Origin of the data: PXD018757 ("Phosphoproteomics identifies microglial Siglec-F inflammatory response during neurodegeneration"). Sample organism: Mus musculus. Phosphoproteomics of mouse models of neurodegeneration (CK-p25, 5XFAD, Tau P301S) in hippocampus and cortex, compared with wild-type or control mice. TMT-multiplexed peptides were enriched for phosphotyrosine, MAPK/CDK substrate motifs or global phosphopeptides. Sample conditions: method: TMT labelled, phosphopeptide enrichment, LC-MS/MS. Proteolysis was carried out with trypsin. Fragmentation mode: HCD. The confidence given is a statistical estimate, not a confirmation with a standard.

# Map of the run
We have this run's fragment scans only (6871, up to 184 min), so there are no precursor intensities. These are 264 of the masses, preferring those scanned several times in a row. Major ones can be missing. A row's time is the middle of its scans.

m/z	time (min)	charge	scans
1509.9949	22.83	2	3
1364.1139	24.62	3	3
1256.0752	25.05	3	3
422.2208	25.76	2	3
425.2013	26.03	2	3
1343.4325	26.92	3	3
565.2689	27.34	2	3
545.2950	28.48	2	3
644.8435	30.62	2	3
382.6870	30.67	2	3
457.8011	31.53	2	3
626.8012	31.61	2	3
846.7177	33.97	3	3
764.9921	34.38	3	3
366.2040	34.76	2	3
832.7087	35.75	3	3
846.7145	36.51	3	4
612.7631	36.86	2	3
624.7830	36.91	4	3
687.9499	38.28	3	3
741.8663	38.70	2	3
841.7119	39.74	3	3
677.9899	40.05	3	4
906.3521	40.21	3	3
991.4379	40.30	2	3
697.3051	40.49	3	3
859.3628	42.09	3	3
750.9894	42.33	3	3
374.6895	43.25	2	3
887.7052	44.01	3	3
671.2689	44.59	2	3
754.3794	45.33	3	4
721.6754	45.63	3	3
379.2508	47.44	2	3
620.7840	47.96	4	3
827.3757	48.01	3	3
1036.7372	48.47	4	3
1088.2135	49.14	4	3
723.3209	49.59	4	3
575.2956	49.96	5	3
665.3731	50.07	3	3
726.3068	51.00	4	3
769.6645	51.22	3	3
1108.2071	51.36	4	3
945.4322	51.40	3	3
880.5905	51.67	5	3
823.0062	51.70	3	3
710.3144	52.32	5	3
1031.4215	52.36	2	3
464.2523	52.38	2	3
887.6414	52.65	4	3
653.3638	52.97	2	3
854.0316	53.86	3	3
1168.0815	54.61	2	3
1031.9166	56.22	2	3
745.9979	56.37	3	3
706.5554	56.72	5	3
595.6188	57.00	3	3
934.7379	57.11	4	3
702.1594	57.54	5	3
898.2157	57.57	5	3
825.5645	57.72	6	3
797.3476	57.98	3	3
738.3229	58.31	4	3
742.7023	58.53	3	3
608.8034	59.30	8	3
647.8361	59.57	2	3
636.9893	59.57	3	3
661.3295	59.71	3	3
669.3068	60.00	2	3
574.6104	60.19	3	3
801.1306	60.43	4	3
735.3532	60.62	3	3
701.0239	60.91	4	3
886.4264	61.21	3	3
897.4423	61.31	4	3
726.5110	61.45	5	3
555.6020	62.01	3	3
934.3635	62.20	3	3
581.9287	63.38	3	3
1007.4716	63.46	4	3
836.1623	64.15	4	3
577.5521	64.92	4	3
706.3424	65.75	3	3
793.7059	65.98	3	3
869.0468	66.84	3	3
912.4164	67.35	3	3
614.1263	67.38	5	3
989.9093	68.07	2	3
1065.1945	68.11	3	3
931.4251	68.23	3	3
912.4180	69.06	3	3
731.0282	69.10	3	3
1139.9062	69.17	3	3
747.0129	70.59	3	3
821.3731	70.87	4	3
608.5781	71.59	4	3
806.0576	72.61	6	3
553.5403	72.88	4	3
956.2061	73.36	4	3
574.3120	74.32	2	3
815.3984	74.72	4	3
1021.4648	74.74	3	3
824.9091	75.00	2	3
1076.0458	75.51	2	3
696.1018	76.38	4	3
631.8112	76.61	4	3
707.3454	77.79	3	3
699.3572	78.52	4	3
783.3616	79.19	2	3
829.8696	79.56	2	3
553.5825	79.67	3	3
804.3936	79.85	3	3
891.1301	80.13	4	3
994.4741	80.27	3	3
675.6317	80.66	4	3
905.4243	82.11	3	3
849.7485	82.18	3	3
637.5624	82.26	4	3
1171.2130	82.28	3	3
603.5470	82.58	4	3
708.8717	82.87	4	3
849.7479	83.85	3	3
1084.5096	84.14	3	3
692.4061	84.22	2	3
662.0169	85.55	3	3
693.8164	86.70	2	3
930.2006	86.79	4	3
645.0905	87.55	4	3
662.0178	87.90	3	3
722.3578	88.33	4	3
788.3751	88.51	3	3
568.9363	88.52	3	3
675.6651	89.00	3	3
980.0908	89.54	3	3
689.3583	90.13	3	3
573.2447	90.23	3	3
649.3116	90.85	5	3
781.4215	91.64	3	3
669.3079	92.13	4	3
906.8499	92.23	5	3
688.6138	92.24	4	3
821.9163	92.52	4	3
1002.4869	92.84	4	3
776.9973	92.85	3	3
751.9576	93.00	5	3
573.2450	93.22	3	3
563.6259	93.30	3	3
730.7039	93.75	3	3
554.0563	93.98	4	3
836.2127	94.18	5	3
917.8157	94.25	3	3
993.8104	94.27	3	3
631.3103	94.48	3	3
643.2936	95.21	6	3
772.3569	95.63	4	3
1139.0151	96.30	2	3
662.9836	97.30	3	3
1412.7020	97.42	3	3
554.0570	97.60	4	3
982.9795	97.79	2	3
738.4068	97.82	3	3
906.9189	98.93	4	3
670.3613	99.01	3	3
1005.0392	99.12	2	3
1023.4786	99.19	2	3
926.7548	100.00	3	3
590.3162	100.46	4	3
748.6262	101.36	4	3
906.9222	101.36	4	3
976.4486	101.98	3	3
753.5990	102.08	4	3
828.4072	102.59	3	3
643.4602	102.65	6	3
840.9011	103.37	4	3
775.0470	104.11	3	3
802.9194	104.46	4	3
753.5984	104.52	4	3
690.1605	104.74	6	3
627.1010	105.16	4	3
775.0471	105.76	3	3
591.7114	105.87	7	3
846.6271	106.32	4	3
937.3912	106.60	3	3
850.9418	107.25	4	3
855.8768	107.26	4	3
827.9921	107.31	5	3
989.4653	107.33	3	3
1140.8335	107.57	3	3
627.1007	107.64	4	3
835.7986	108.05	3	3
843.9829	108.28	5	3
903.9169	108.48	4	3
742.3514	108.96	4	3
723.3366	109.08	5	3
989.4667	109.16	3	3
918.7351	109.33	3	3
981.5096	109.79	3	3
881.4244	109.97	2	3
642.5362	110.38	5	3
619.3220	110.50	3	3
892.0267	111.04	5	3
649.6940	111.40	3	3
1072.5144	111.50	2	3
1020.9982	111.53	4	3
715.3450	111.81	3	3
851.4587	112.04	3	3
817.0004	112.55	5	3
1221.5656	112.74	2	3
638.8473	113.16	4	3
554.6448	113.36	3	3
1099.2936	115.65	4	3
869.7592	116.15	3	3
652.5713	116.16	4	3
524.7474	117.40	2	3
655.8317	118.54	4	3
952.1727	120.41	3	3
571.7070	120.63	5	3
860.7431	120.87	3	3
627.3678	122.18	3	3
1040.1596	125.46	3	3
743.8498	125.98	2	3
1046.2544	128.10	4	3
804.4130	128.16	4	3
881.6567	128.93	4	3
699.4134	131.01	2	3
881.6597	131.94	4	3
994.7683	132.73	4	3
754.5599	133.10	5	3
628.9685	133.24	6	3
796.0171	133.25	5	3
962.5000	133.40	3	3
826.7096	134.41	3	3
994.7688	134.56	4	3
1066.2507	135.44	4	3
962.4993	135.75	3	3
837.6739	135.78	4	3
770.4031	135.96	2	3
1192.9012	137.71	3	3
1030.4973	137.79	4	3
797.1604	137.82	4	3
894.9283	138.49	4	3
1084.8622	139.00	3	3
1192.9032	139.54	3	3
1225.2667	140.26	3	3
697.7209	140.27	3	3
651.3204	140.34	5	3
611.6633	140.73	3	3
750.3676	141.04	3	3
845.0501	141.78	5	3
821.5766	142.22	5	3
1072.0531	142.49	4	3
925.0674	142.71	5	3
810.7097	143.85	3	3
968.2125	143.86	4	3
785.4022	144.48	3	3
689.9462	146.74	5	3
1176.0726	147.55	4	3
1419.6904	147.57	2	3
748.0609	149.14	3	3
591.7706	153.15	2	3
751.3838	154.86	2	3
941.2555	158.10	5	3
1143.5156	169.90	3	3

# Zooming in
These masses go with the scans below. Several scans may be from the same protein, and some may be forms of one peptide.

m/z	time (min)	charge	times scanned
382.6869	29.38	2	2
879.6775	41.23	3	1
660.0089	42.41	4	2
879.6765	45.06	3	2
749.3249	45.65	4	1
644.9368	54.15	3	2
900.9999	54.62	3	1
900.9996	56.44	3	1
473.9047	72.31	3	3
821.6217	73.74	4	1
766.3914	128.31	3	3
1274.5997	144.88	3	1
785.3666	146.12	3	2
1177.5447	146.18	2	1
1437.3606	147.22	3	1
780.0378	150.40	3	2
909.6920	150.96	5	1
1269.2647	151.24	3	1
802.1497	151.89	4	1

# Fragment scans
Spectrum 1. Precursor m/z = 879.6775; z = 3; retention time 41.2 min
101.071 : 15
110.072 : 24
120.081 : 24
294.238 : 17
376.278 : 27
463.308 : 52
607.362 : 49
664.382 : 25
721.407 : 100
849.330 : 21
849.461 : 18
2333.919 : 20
First choice: [+42.0106]-M[+15.9949]HGHGGYDS[+79.9663]DFSDDEQGGGSSK[+229.1629]
Confidence: tentative
Next best: [+42.0106]-M[+15.9949]HGHGGYDSDFS[+79.9663]DDEQGGGSSK[+229.1629], speculative; [+42.0106]-M[+15.9949]HGHGGY[+79.9663]DSDFSDDEQGGGSSK[+229.1629], speculative
Protein: Protein FRA10AC1 homolog (Fra10ac1, Q8BP78)
Labelled peaks, assuming the first: 101.071 imm Q; 110.072 imm H; 120.081 imm F; 376.278 y1; 463.308 y2; 607.362 y4; 664.382 y5; 721.407 y6; 849.330 b8-CH4SO; 849.461 y7

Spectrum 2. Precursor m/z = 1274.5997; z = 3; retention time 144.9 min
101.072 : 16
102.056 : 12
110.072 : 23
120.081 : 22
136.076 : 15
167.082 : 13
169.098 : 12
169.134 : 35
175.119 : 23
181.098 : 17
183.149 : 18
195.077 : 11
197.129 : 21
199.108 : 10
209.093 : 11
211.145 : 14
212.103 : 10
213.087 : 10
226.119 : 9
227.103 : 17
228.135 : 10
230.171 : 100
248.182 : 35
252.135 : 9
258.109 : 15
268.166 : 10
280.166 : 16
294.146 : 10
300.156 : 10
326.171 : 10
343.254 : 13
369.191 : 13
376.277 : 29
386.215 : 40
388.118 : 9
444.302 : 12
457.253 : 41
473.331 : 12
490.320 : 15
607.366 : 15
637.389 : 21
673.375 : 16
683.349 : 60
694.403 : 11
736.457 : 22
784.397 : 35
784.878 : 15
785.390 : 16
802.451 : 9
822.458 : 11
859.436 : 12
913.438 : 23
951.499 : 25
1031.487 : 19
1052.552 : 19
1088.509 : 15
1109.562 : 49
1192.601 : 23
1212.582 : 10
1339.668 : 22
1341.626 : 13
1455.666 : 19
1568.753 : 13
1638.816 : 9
First choice: [+229.1629]-LTYSQETC[+57.0215]ENLQEM[+15.9949]LGELFT[+79.9663]PVETPEAPNR
Confidence: firm
Protein: Syntaxin-binding protein 5 (Stxbp5, Q8K400)
Labelled peaks: 101.072 imm Q; 102.056 imm E; 120.081 imm F; 136.076 imm Y; 169.098 AP internal; 169.134 PV-CO internal; 175.119 y1; 181.098 TP-H2O internal; 197.129 PV internal; 199.108 TP internal; 209.093 PE-H2O internal; 212.103 PN internal; 227.103 PE internal; 228.135 NL internal; 230.171 intact tag; 258.109 QE internal; 300.156 LGE internal; 326.171 PVE internal; 343.254 b1; 369.191 y3-NH3; 386.215 y3; 444.302 b2; 457.253 y4; 607.366 b3; 683.349 y6; 694.403 b4; 784.397 y7; 822.458 b5; 913.438 y8; 951.499 b6; 1052.552 b7; 1109.562 y10; 1192.601 y11-H3PO4; 1212.582 b8; 1339.668 y12-H3PO4; 1341.626 b9; 1455.666 b10; 1568.753 b11; 1638.816 y15-H3PO4

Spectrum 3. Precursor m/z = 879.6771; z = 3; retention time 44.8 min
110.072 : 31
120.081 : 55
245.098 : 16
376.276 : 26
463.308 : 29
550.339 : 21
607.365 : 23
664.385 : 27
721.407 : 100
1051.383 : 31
First choice: [+42.0106]-M[+15.9949]HGHGGYDS[+79.9663]DFSDDEQGGGSSK[+229.1629]
Confidence: tentative
Next best: [+42.0106]-M[+15.9949]HGHGGYDSDFS[+79.9663]DDEQGGGSSK[+229.1629], tentative; [+42.0106]-M[+15.9949]HGHGGY[+79.9663]DSDFSDDEQGGGSSK[+229.1629], speculative
Protein: Protein FRA10AC1 homolog (Fra10ac1, Q8BP78)
Labelled peaks, assuming the first: 110.072 imm H; 120.081 imm F; 376.276 y1; 463.308 y2; 550.339 y3; 607.365 y4; 664.385 y5; 721.407 y6

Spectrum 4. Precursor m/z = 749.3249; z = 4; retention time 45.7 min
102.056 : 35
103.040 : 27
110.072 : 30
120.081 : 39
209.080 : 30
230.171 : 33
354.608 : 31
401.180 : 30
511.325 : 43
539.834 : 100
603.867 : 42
First choice: [+42.0106]-M[+15.9949]HGHGGYDS[+79.9663]DFSDDEQGGGSSK[+229.1629]K[+229.1629]
Confidence: speculative
Next best: [+42.0106]-M[+15.9949]HGHGGYDSDFS[+79.9663]DDEQGGGSSK[+229.1629]K[+229.1629], speculative; [+42.0106]-M[+15.9949]HGHGGY[+79.9663]DSDFSDDEQGGGSSK[+229.1629]K[+229.1629], speculative
Protein: Protein FRA10AC1 homolog (Fra10ac1, Q8BP78), if the peptide is right
Labelled peaks, assuming the first: 102.056 imm E; 110.072 imm H; 120.081 imm F; 230.171 intact tag; 511.325 y6²⁺; 539.834 y7²⁺; 603.867 y8²⁺

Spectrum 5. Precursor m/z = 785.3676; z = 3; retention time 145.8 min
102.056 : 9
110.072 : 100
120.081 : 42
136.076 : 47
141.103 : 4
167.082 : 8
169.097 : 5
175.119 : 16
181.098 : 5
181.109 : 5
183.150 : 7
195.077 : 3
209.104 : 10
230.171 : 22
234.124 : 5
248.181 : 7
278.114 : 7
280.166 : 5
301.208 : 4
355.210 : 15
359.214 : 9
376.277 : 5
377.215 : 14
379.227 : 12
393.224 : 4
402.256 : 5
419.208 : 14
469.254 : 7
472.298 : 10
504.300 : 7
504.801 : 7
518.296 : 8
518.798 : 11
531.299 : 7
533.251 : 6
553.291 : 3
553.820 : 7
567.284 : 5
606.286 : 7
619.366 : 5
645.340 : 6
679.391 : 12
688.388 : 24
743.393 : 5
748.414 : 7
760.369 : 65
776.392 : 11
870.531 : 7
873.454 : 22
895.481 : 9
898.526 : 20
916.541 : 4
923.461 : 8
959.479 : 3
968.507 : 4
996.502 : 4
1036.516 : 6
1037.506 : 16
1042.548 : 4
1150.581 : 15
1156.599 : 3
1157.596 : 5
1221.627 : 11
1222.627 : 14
First choice: [+229.1629]-ATENDIYNFFS[+79.9663]PLNPM[+15.9949]R
Confidence: firm
Protein: Heterogeneous nuclear ribonucleoprotein H2 (Hnrnph2, P70333)
Labelled peaks: 102.056 imm E; 120.081 imm F; 136.076 imm Y; 175.119 y1; 230.171 intact tag; 301.208 b1; 355.210 y3-CH4SO; 402.256 b2; 419.208 y3; 469.254 y4-CH4SO; 531.299 b3; 533.251 y4; 645.340 b4; 679.391 y6-CH4SO; 743.393 y6; 760.369 b5; 873.454 b6; 959.479 y8-H3PO4; 1036.516 b7

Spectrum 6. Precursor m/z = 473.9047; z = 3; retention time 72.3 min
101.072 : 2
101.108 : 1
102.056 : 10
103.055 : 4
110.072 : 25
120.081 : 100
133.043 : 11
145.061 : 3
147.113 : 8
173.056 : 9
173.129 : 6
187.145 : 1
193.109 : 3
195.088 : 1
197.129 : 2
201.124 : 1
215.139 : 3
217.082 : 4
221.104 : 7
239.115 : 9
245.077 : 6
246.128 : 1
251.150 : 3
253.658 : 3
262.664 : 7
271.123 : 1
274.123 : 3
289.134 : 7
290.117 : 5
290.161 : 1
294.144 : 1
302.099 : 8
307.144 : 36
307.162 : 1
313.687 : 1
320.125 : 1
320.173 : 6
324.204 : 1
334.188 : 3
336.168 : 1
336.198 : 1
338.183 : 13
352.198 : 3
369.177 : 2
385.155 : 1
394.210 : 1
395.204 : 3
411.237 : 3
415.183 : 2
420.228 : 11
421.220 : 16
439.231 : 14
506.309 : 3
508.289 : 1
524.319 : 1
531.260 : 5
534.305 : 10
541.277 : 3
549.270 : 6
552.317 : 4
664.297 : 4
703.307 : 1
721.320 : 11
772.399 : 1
First choice: no peptide assigned

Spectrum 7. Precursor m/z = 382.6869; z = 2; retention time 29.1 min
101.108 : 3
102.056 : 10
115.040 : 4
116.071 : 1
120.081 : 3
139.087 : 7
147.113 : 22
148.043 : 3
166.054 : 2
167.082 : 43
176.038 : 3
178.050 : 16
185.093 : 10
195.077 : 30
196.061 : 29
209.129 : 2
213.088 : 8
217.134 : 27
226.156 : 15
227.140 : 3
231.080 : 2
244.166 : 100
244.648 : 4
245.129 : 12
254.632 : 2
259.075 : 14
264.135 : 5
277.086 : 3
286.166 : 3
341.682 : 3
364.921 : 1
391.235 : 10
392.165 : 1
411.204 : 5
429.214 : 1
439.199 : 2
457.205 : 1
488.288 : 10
First choice: unknown

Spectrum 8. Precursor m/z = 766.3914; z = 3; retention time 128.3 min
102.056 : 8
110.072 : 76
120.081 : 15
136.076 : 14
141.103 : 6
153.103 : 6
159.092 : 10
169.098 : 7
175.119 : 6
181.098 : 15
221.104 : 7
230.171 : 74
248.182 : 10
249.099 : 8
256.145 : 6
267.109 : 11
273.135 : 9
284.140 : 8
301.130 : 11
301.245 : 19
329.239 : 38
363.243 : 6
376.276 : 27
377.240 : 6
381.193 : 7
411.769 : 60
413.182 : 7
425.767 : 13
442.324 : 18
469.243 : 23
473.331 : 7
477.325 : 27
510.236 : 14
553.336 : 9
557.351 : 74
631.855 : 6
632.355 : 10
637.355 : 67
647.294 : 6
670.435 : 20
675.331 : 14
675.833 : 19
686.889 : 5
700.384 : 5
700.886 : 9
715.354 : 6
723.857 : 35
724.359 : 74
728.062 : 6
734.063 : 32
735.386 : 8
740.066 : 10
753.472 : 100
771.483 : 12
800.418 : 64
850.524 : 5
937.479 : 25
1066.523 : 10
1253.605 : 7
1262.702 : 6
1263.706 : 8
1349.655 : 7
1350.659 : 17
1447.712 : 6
First choice: [+229.1629]-VIDLT[+79.9663]PPWEHYC[+57.0215]TK[+229.1629]
Confidence: firm
Protein: Auxilin (Dnajc6, Q80TZ3)
Labelled peaks: 102.056 imm E; 110.072 imm H; 136.076 imm Y; 159.092 imm W; 230.171 intact tag; 249.099 EH-H2O internal; 256.145 PW-CO internal; 267.109 EH internal; 273.135 HY-CO internal; 284.140 PW internal; 301.130 HY internal; 301.245 a1; 329.239 b1; 376.276 y1; 381.193 PPW internal; 413.182 PWE internal; 442.324 b2; 469.243 y5²⁺; 477.325 y2; 510.236 PPWE internal; 557.351 b3; 637.355 y3; 647.294 PPWEH internal; 670.435 b4; 675.331 y8²⁺; 675.833 y8²⁺ iso1; 700.384 b10-H3PO4²⁺; 700.886 b10-H3PO4²⁺ iso1; 723.857 y9²⁺; 753.472 b5-H3PO4; 800.418 y4; 850.524 b6-H3PO4; 937.479 y5; 1066.523 y6; 1262.702 b9-H3PO4; 1263.706 b9-H3PO4 iso1; 1349.655 y8

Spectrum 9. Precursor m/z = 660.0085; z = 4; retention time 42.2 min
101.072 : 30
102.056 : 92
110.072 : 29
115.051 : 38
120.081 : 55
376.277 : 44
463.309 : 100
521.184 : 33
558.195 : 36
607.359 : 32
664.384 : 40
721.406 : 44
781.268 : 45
First choice: [+42.0106]-M[+15.9949]HGHGGYDSDFS[+79.9663]DDEQGGGSSK[+229.1629]
Confidence: tentative
Next best: [+42.0106]-M[+15.9949]HGHGGYDS[+79.9663]DFSDDEQGGGSSK[+229.1629], speculative
Protein: Protein FRA10AC1 homolog (Fra10ac1, Q8BP78)
Labelled peaks, assuming the first: 101.072 imm Q; 102.056 imm E; 110.072 imm H; 115.051 GG internal; 120.081 imm F; 376.277 y1; 463.309 y2; 558.195 b10²⁺; 607.359 y4; 664.384 y5; 721.406 y6; 781.268 b14-H3PO4²⁺

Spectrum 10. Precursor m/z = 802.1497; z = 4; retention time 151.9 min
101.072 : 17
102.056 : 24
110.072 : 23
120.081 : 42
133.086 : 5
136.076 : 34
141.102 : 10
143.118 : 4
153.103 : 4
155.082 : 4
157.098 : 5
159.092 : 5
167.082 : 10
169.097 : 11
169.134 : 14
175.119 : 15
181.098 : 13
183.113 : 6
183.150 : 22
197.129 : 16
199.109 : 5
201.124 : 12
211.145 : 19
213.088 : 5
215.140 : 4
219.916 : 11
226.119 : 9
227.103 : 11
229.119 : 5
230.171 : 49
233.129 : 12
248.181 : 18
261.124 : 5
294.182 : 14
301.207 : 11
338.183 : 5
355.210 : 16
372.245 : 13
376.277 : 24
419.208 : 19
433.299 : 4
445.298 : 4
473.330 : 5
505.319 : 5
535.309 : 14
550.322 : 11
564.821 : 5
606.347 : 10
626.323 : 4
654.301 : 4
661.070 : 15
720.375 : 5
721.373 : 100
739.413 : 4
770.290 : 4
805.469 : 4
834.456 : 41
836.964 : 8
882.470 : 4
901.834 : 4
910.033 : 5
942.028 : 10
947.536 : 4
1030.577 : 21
First choice: [+229.1629]-AAYADLLTPLISK[+229.1629]LS[+79.9663]PY[+79.9663]PSS[+79.9663]PM[+15.9949]R
Confidence: speculative
Next best: [+229.1629]-AAYADLLT[+79.9663]PLISK[+229.1629]LSPY[+79.9663]PSS[+79.9663]PM[+15.9949]R, speculative; [+229.1629]-AAYADLLT[+79.9663]PLISK[+229.1629]LS[+79.9663]PYPSS[+79.9663]PM[+15.9949]R, speculative
Protein: WD repeat-containing protein 47 (Wdr47, Q8CGF6), if the peptide is right
Labelled peaks, assuming the first: 136.076 imm Y; 175.119 y1; 230.171 intact tag; 301.207 b1; 355.210 y3-CH4SO; 372.245 b2; 419.208 y3; 535.309 b3; 606.347 b4; 721.373 b5; 770.290 y6; 834.456 b6; 947.536 b7; 1030.577 b8-H2O

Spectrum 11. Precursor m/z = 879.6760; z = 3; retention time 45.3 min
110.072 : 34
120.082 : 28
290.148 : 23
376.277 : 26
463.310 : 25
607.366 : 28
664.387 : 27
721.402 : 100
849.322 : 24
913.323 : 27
First choice: [+42.0106]-M[+15.9949]HGHGGYDSDFS[+79.9663]DDEQGGGSSK[+229.1629]
Confidence: tentative
Next best: [+42.0106]-M[+15.9949]HGHGGYDS[+79.9663]DFSDDEQGGGSSK[+229.1629], tentative
Protein: Protein FRA10AC1 homolog (Fra10ac1, Q8BP78)
Labelled peaks, assuming the first: 110.072 imm H; 120.082 imm F; 376.277 y1; 463.310 y2; 607.366 y4; 664.387 y5; 721.402 y6; 913.323 b8

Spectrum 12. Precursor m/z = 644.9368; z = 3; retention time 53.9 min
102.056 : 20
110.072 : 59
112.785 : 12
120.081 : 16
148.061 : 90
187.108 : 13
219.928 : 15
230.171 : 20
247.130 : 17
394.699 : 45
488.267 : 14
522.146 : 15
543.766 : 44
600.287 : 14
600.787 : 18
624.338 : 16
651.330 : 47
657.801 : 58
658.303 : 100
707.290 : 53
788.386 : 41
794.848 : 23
First choice: [+229.1629]-GSNYHLS[+79.9663]DNDASDVE isolated at M+1
Confidence: good
Protein: Proton myo-inositol cotransporter (Slc2a13, Q3UHK1)
Labelled peaks: 102.056 imm E; 110.072 imm H; 148.061 y1; 230.171 intact tag; 247.130 y2; 394.699 b5²⁺; 488.267 b3; 600.287 b9-H3PO4²⁺; 600.787 b9-H3PO4²⁺ iso1; 651.330 b4; 657.801 b10-H3PO4²⁺; 658.303 b10-H3PO4²⁺ iso1; 788.386 b5

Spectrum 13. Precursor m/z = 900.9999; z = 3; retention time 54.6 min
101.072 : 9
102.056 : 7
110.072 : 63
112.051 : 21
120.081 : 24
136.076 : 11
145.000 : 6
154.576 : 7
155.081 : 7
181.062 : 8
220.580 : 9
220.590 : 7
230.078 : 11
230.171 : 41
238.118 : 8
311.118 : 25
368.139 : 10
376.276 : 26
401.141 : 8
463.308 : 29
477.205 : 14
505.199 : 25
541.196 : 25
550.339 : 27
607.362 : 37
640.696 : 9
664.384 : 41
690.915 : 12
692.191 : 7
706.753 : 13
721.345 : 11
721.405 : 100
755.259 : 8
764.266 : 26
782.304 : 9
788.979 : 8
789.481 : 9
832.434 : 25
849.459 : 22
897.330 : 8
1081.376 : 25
First choice: [+42.0106]-MHGHGGYDS[+79.9663]DFS[+79.9663]DDEQGGGSSK[+229.1629]
Confidence: firm
Protein: Protein FRA10AC1 homolog (Fra10ac1, Q8BP78)
Labelled peaks: 101.072 imm Q; 102.056 imm E; 110.072 imm H; 120.081 imm F; 136.076 imm Y; 230.171 intact tag; 311.118 b2; 368.139 b3; 376.276 y1; 463.308 y2; 477.205 a4; 505.199 b4; 541.196 b10-H3PO4²⁺; 550.339 y3; 607.362 y4; 664.384 y5; 721.405 y6; 782.304 b7; 832.434 y7-NH3; 849.459 y7; 897.330 b8; 1081.376 b10-H3PO4

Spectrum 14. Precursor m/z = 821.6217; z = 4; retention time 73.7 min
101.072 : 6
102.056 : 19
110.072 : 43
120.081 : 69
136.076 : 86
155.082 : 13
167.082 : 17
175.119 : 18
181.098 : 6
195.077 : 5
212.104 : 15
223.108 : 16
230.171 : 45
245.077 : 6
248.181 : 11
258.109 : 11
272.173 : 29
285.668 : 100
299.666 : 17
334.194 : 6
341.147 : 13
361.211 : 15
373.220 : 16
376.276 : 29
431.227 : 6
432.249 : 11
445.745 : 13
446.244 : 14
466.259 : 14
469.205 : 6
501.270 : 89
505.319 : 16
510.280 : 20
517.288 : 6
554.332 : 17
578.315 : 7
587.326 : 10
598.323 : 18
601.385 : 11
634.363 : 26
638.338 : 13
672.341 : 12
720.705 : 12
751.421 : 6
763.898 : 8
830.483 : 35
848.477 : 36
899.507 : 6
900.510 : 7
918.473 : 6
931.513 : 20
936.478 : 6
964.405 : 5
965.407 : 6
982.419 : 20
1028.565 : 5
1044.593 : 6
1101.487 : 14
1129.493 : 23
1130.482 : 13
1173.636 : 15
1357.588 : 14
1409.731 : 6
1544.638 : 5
First choice: none found

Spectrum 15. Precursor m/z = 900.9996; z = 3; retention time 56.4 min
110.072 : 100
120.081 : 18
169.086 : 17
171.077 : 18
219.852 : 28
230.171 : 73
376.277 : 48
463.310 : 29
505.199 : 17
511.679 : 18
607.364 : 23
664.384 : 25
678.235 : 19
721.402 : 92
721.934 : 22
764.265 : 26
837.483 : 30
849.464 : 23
First choice: [+42.0106]-MHGHGGYDS[+79.9663]DFS[+79.9663]DDEQGGGSSK[+229.1629]
Confidence: tentative
Next best: [+42.0106]-MHGHGGY[+79.9663]DS[+79.9663]DFSDDEQGGGSSK[+229.1629], speculative; [+42.0106]-MHGHGGY[+79.9663]DSDFS[+79.9663]DDEQGGGSSK[+229.1629], speculative
Protein: Protein FRA10AC1 homolog (Fra10ac1, Q8BP78)
Labelled peaks, assuming the first: 110.072 imm H; 120.081 imm F; 230.171 intact tag; 376.277 y1; 463.310 y2; 505.199 b4; 607.364 y4; 664.384 y5; 721.402 y6; 849.464 y7

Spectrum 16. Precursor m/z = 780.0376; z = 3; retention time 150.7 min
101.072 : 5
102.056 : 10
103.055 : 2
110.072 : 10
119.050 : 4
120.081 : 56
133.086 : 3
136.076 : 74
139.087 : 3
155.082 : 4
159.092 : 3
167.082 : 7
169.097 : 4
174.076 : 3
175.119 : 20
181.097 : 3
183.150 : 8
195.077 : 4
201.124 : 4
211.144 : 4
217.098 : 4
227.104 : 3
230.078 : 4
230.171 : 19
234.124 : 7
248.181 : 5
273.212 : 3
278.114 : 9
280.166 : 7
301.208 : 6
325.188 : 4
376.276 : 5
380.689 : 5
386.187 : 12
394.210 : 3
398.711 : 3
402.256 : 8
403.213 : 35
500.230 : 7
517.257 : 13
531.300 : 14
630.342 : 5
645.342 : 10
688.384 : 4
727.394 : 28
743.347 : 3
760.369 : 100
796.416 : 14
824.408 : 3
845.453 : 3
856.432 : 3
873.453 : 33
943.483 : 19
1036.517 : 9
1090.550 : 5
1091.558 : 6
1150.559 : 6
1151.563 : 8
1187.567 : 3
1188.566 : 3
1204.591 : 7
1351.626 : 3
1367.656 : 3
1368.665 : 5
Compared with scan 5, this peptide measures about 15.99 Da lighter. Recurring here: scan 5's b1, b2, b3, b4, b5, b6, b7 and y1. Moved by the same mass: scan 5's y3 to 403.213, y4 to 517.257, y6 to 727.394.
First choice: [+229.1629]-ATENDIYNFFS[+79.9663]PLNPMR
Confidence: firm
Protein: Heterogeneous nuclear ribonucleoprotein H2 (Hnrnph2, P70333)
Labelled peaks: 102.056 imm E; 120.081 imm F; 136.076 imm Y; 175.119 y1; 183.150 PL-CO internal; 211.144 PL internal; 230.078 ND internal; 230.171 intact tag; 273.212 a1; 278.114 YN internal; 301.208 b1; 325.188 PLN internal; 386.187 y3-NH3; 398.711 y7-H3PO4²⁺; 402.256 b2; 403.213 y3; 500.230 y4-NH3; 517.257 y4; 531.300 b3; 630.342 y5; 645.342 b4; 727.394 y6; 743.347 b5-NH3; 760.369 b5; 796.416 y7-H3PO4; 845.453 a6; 856.432 b6-NH3; 873.453 b6; 943.483 y8-H3PO4; 1036.517 b7; 1090.550 y9-H3PO4; 1091.558 y9-H3PO4 iso1; 1150.559 b8; 1151.563 b8 iso1; 1204.591 y10-H3PO4; 1367.656 y11-H3PO4

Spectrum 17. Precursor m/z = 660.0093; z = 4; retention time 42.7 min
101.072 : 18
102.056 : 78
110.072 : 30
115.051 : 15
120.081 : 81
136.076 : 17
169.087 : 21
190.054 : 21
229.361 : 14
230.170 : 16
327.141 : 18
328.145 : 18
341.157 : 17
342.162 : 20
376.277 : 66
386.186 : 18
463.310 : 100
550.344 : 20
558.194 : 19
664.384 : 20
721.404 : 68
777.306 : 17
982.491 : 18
Against scan 13, this peptide measures about 63.97 Da lighter. Recurring here: that scan's y1, y2, y3, y5 and y6.
First choice: [+42.0106]-M[+15.9949]HGHGGYDSDFS[+79.9663]DDEQGGGSSK[+229.1629]
Confidence: tentative
Next best: [+42.0106]-M[+15.9949]HGHGGYDS[+79.9663]DFSDDEQGGGSSK[+229.1629], speculative; [+42.0106]-M[+15.9949]HGHGGY[+79.9663]DSDFSDDEQGGGSSK[+229.1629], speculative
Protein: Protein FRA10AC1 homolog (Fra10ac1, Q8BP78)
Labelled peaks, assuming the first: 101.072 imm Q; 102.056 imm E; 110.072 imm H; 115.051 GG internal; 120.081 imm F; 136.076 imm Y; 190.054 b1; 230.170 intact tag; 376.277 y1; 463.310 y2; 550.344 y3; 558.194 b10²⁺; 664.384 y5; 721.404 y6

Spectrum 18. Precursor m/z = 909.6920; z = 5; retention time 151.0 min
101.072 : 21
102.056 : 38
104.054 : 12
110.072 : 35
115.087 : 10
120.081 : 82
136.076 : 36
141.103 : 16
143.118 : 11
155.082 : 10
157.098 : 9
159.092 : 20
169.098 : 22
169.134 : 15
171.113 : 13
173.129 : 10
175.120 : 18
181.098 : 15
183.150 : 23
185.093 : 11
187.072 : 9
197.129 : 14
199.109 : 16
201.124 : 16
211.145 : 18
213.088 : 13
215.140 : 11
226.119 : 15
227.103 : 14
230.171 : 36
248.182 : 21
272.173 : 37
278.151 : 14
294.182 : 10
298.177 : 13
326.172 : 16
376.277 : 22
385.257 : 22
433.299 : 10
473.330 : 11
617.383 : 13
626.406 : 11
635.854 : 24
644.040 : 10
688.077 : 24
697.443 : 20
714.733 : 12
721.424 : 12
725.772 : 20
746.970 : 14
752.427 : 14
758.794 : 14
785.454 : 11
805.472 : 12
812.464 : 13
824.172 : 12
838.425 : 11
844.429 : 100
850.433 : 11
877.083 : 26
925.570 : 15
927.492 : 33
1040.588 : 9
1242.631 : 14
First choice: [+229.1629]-SAPVLIHTSK[+229.1629]PFLPDIVLT[+79.9663]PLS[+79.9663]DELSDIDDAQILPR
Confidence: fair
Next best: [+229.1629]-SAPVLIHTSK[+229.1629]PFLPDIVLT[+79.9663]PLSDELS[+79.9663]DIDDAQILPR, speculative
Protein: Garnl1 protein (Ralgapa1, B7ZNA3), if the peptide is right
Labelled peaks, assuming the first: 101.072 imm Q; 102.056 imm E; 110.072 imm H; 120.081 imm F; 175.120 y1; 230.171 intact tag; 272.173 y2; 326.172 LPD internal; 385.257 y3; 617.383 b13³⁺; 626.406 y5; 688.077 b15³⁺; 697.443 b5; 725.772 b16³⁺; 746.970 b10²⁺; 758.794 b17³⁺; 812.464 y7; 925.570 b13²⁺; 927.492 y8; 1242.631 y11

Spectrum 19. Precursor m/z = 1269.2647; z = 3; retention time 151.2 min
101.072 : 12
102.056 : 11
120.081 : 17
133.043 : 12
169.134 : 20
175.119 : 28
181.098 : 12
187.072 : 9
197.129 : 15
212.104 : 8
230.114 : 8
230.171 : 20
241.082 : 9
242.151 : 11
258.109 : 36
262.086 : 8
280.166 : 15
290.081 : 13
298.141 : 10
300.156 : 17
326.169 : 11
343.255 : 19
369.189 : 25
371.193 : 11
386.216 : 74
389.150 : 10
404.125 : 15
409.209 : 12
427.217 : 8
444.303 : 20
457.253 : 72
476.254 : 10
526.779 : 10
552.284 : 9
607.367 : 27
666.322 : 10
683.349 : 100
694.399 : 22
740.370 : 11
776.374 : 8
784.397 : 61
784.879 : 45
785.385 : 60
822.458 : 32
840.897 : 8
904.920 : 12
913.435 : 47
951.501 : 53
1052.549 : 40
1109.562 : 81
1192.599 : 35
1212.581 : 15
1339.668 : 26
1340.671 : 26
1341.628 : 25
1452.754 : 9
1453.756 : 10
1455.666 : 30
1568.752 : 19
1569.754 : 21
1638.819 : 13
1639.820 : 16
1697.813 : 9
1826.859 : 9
Compared with scan 2, this peptide measures about 16.01 Da lighter. The peaks in common include that scan's b11, y1, y3, y4, y6, y7, y8 and y10.
First choice: [+229.1629]-LTYSQETC[+57.0215]ENLQEMLGELFT[+79.9663]PVETPEAPNR
Confidence: firm
Protein: Syntaxin-binding protein 5 (Stxbp5, Q8K400)
Labelled peaks: 101.072 imm Q; 102.056 imm E; 120.081 imm F; 133.043 imm C(cam); 169.134 PV-CO internal; 175.119 y1; 187.072 GE internal; 197.129 PV internal; 212.104 PN internal; 230.114 QE-CO internal; 230.171 intact tag; 242.151 LQ internal; 258.109 QE internal; 262.086 TC[+57.0215] internal; 290.081 C[+57.0215]E internal; 298.141 PEA internal; 300.156 LGE internal; 343.255 b1; 369.189 y3-NH3; 371.193 LQE internal; 386.216 y3; 389.150 QEM internal; 404.125 C[+57.0215]EN internal; 427.217 PVET internal; 444.303 b2; 457.253 y4; 607.367 b3; 666.322 y6-NH3; 683.349 y6; 694.399 b4; 784.397 y7; 822.458 b5; 913.435 y8; 951.501 b6; 1052.549 b7; 1109.562 y10; 1192.599 y11-H3PO4; 1212.581 b8; 1339.668 y12-H3PO4; 1340.671 y12-H3PO4 iso1; 1341.628 b9; 1452.754 y13-H3PO4; 1453.756 y13-H3PO4 iso1; 1455.666 b10; 1568.752 b11; 1569.754 b11 iso1; 1638.819 y15-H3PO4; 1639.820 y15-H3PO4 iso1

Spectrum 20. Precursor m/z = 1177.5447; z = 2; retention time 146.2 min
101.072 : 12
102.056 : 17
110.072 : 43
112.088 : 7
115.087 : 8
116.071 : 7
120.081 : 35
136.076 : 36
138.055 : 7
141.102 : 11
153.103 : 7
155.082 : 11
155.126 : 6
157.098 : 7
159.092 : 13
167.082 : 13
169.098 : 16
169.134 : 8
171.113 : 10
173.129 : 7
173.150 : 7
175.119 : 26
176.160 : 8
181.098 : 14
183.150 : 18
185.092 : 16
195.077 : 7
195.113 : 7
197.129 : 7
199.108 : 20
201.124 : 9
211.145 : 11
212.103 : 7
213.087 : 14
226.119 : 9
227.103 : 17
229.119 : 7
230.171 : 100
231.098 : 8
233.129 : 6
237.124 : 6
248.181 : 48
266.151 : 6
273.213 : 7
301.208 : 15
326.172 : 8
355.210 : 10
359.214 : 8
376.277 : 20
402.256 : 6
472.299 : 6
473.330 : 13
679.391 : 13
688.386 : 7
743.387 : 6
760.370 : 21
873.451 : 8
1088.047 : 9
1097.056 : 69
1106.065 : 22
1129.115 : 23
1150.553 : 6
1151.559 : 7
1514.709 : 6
Same neutral mass as scan 5, at another charge and at about the same time. Shared peaks include scan 5's b1, b2, b5, b6, y1 and y6.
First choice: [+229.1629]-ATENDIYNFFS[+79.9663]PLNPM[+15.9949]R
Confidence: fair
Next best: [+229.1629]-ATENDIY[+79.9663]NFFSPLNPM[+15.9949]R, speculative
Protein: Heterogeneous nuclear ribonucleoprotein H2 (Hnrnph2, P70333)
Labelled peaks, assuming the first: 102.056 imm E; 112.088 imm R-NH3; 120.081 imm F; 136.076 imm Y; 175.119 y1; 230.171 intact tag; 273.213 a1; 301.208 b1; 355.210 y3-CH4SO; 402.256 b2; 679.391 y6-CH4SO; 743.387 y6; 760.370 b5; 873.451 b6; 1150.553 b8; 1151.559 b8 iso1

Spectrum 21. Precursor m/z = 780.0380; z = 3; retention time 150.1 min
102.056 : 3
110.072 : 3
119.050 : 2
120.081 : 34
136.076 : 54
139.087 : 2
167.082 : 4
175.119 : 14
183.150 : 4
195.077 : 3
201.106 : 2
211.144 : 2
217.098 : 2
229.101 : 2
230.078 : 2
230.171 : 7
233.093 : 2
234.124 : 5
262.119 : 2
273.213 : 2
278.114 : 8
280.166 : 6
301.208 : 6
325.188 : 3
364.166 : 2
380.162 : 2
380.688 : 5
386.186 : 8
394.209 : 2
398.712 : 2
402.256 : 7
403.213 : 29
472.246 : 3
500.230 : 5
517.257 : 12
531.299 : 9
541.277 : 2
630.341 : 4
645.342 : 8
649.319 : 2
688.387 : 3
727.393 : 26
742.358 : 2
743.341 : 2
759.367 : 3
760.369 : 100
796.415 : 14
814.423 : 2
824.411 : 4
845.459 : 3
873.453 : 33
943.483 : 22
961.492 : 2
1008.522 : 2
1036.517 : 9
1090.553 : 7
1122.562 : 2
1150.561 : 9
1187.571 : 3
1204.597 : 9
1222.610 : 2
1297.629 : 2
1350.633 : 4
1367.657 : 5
Same precursor as scan 16. Shared peaks include that scan's b6, b7, b8, y1, y3, y4, y5 and y6.
First choice: [+229.1629]-ATENDIYNFFS[+79.9663]PLNPMR
Confidence: firm
Protein: Heterogeneous nuclear ribonucleoprotein H2 (Hnrnph2, P70333)
Labelled peaks: 102.056 imm E; 120.081 imm F; 136.076 imm Y; 175.119 y1; 183.150 PL-CO internal; 201.106 PM-CO internal; 211.144 PL internal; 229.101 PM internal; 230.078 ND internal; 230.171 intact tag; 234.124 NF-CO internal; 262.119 NF internal; 273.213 a1; 278.114 YN internal; 301.208 b1; 325.188 PLN internal; 386.186 y3-NH3; 398.712 y7-H3PO4²⁺; 402.256 b2; 403.213 y3; 472.246 y8-H3PO4²⁺; 500.230 y4-NH3; 517.257 y4; 531.299 b3; 630.341 y5; 645.342 b4; 727.393 y6; 742.358 b5-H2O; 743.341 b5-NH3; 760.369 b5; 796.415 y7-H3PO4; 845.459 a6; 873.453 b6; 943.483 y8-H3PO4; 1008.522 a7; 1036.517 b7; 1090.553 y9-H3PO4; 1122.562 a8; 1150.561 b8; 1204.597 y10-H3PO4; 1297.629 b9; 1367.657 y11-H3PO4

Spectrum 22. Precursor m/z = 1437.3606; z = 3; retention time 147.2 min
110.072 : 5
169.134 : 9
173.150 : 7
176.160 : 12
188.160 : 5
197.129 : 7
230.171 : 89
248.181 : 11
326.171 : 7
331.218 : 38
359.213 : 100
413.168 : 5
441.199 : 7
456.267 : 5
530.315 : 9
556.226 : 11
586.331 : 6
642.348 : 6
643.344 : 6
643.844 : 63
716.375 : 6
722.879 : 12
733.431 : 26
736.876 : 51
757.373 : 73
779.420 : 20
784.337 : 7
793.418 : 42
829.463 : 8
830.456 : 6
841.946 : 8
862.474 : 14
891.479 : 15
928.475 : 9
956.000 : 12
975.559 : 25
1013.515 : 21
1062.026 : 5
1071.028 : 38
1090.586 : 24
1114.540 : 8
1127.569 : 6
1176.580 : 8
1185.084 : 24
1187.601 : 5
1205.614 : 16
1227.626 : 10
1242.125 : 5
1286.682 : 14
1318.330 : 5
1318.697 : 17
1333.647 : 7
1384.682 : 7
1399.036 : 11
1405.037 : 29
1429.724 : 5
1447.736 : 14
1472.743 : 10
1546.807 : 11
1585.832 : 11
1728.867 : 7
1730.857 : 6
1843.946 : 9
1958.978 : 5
First choice: [+229.1629]-EPWDGK[+229.1629]DGELPVEDDIDLS[+79.9663]DVELDDLEK[+229.1629]DEL
Confidence: firm
Protein: Protein disulfide-isomerase A6 (Pdia6, Q922R8)
Labelled peaks: 169.134 PV-CO internal; 197.129 PV internal; 230.171 intact tag; 326.171 PVE internal; 331.218 a1; 359.213 b1; 441.199 PVED internal; 456.267 b2; 530.315 DGK[+229.1629] internal; 556.226 PVEDD internal; 586.331 b6²⁺; 642.348 b3; 643.844 b7²⁺; 733.431 y4; 736.876 b9²⁺; 757.373 b4; 793.418 b10²⁺; 841.946 b11²⁺; 862.474 y5; 891.479 b12²⁺; 928.475 PWDGK[+229.1629]D internal; 956.000 b13²⁺; 975.559 y6; 1013.515 b14²⁺; 1062.026 b15-H2O²⁺; 1071.028 b15²⁺; 1090.586 y7; 1127.569 b16²⁺; 1176.580 b17-NH3²⁺; 1185.084 b17²⁺; 1187.601 y8-H2O; 1205.614 y8; 1286.682 b7; 1318.697 y9; 1333.647 b20-H3PO4²⁺; 1429.724 y10-H2O; 1447.736 y10; 1472.743 b9; 1546.807 y11; 1585.832 b10; 1730.857 y13-H3PO4; 1843.946 y14-H3PO4; 1958.978 y15-H3PO4

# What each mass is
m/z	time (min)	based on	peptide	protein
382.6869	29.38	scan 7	unknown	-
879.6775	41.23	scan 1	[+42.0106]-M[+15.9949]HGHGGYDS[+79.9663]DFSDDEQGGGSSK[+229.1629] (site uncertain)	Fra10ac1
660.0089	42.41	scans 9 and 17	[+42.0106]-M[+15.9949]HGHGGYDSDFS[+79.9663]DDEQGGGSSK[+229.1629] (site uncertain)	Fra10ac1
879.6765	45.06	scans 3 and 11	[+42.0106]-M[+15.9949]HGHGGYDSDFS[+79.9663]DDEQGGGSSK[+229.1629] (site uncertain)	Fra10ac1
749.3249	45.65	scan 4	[+42.0106]-M[+15.9949]HGHGGYDS[+79.9663]DFSDDEQGGGSSK[+229.1629]K[+229.1629] (only a guess)	Fra10ac1, if the peptide is right
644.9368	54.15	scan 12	[+229.1629]-GSNYHLS[+79.9663]DNDASDVE isolated at M+1	Slc2a13
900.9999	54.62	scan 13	[+42.0106]-MHGHGGYDS[+79.9663]DFS[+79.9663]DDEQGGGSSK[+229.1629]	Fra10ac1
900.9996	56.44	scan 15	[+42.0106]-MHGHGGYDS[+79.9663]DFS[+79.9663]DDEQGGGSSK[+229.1629] (site uncertain)	Fra10ac1
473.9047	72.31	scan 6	unknown	-
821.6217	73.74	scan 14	unknown	-
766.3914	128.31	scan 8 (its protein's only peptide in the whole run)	[+229.1629]-VIDLT[+79.9663]PPWEHYC[+57.0215]TK[+229.1629]	Dnajc6 (rests on one peptide)
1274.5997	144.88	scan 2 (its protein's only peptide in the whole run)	[+229.1629]-LTYSQETC[+57.0215]ENLQEM[+15.9949]LGELFT[+79.9663]PVETPEAPNR	Stxbp5 (rests on one peptide)
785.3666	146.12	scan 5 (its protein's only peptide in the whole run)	[+229.1629]-ATENDIYNFFS[+79.9663]PLNPM[+15.9949]R	Hnrnph2 (rests on one peptide)
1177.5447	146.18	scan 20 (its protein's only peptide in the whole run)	[+229.1629]-ATENDIYNFFS[+79.9663]PLNPM[+15.9949]R (site uncertain)	Hnrnph2 (rests on one peptide)
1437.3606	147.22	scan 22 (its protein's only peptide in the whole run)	[+229.1629]-EPWDGK[+229.1629]DGELPVEDDIDLS[+79.9663]DVELDDLEK[+229.1629]DEL	Pdia6 (rests on one peptide)
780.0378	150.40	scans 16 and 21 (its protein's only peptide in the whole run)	[+229.1629]-ATENDIYNFFS[+79.9663]PLNPMR	Hnrnph2 (rests on one peptide)
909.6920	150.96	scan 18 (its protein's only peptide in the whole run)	[+229.1629]-SAPVLIHTSK[+229.1629]PFLPDIVLT[+79.9663]PLS[+79.9663]DELSDIDDAQILPR (uncertain)	Ralgapa1, if the peptide is right (rests on one peptide)
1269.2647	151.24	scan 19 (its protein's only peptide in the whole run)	[+229.1629]-LTYSQETC[+57.0215]ENLQEMLGELFT[+79.9663]PVETPEAPNR	Stxbp5 (rests on one peptide)
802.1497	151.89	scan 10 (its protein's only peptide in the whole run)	[+229.1629]-AAYADLLTPLISK[+229.1629]LS[+79.9663]PY[+79.9663]PSS[+79.9663]PM[+15.9949]R (only a guess)	Wdr47, if the peptide is right (rests on one peptide)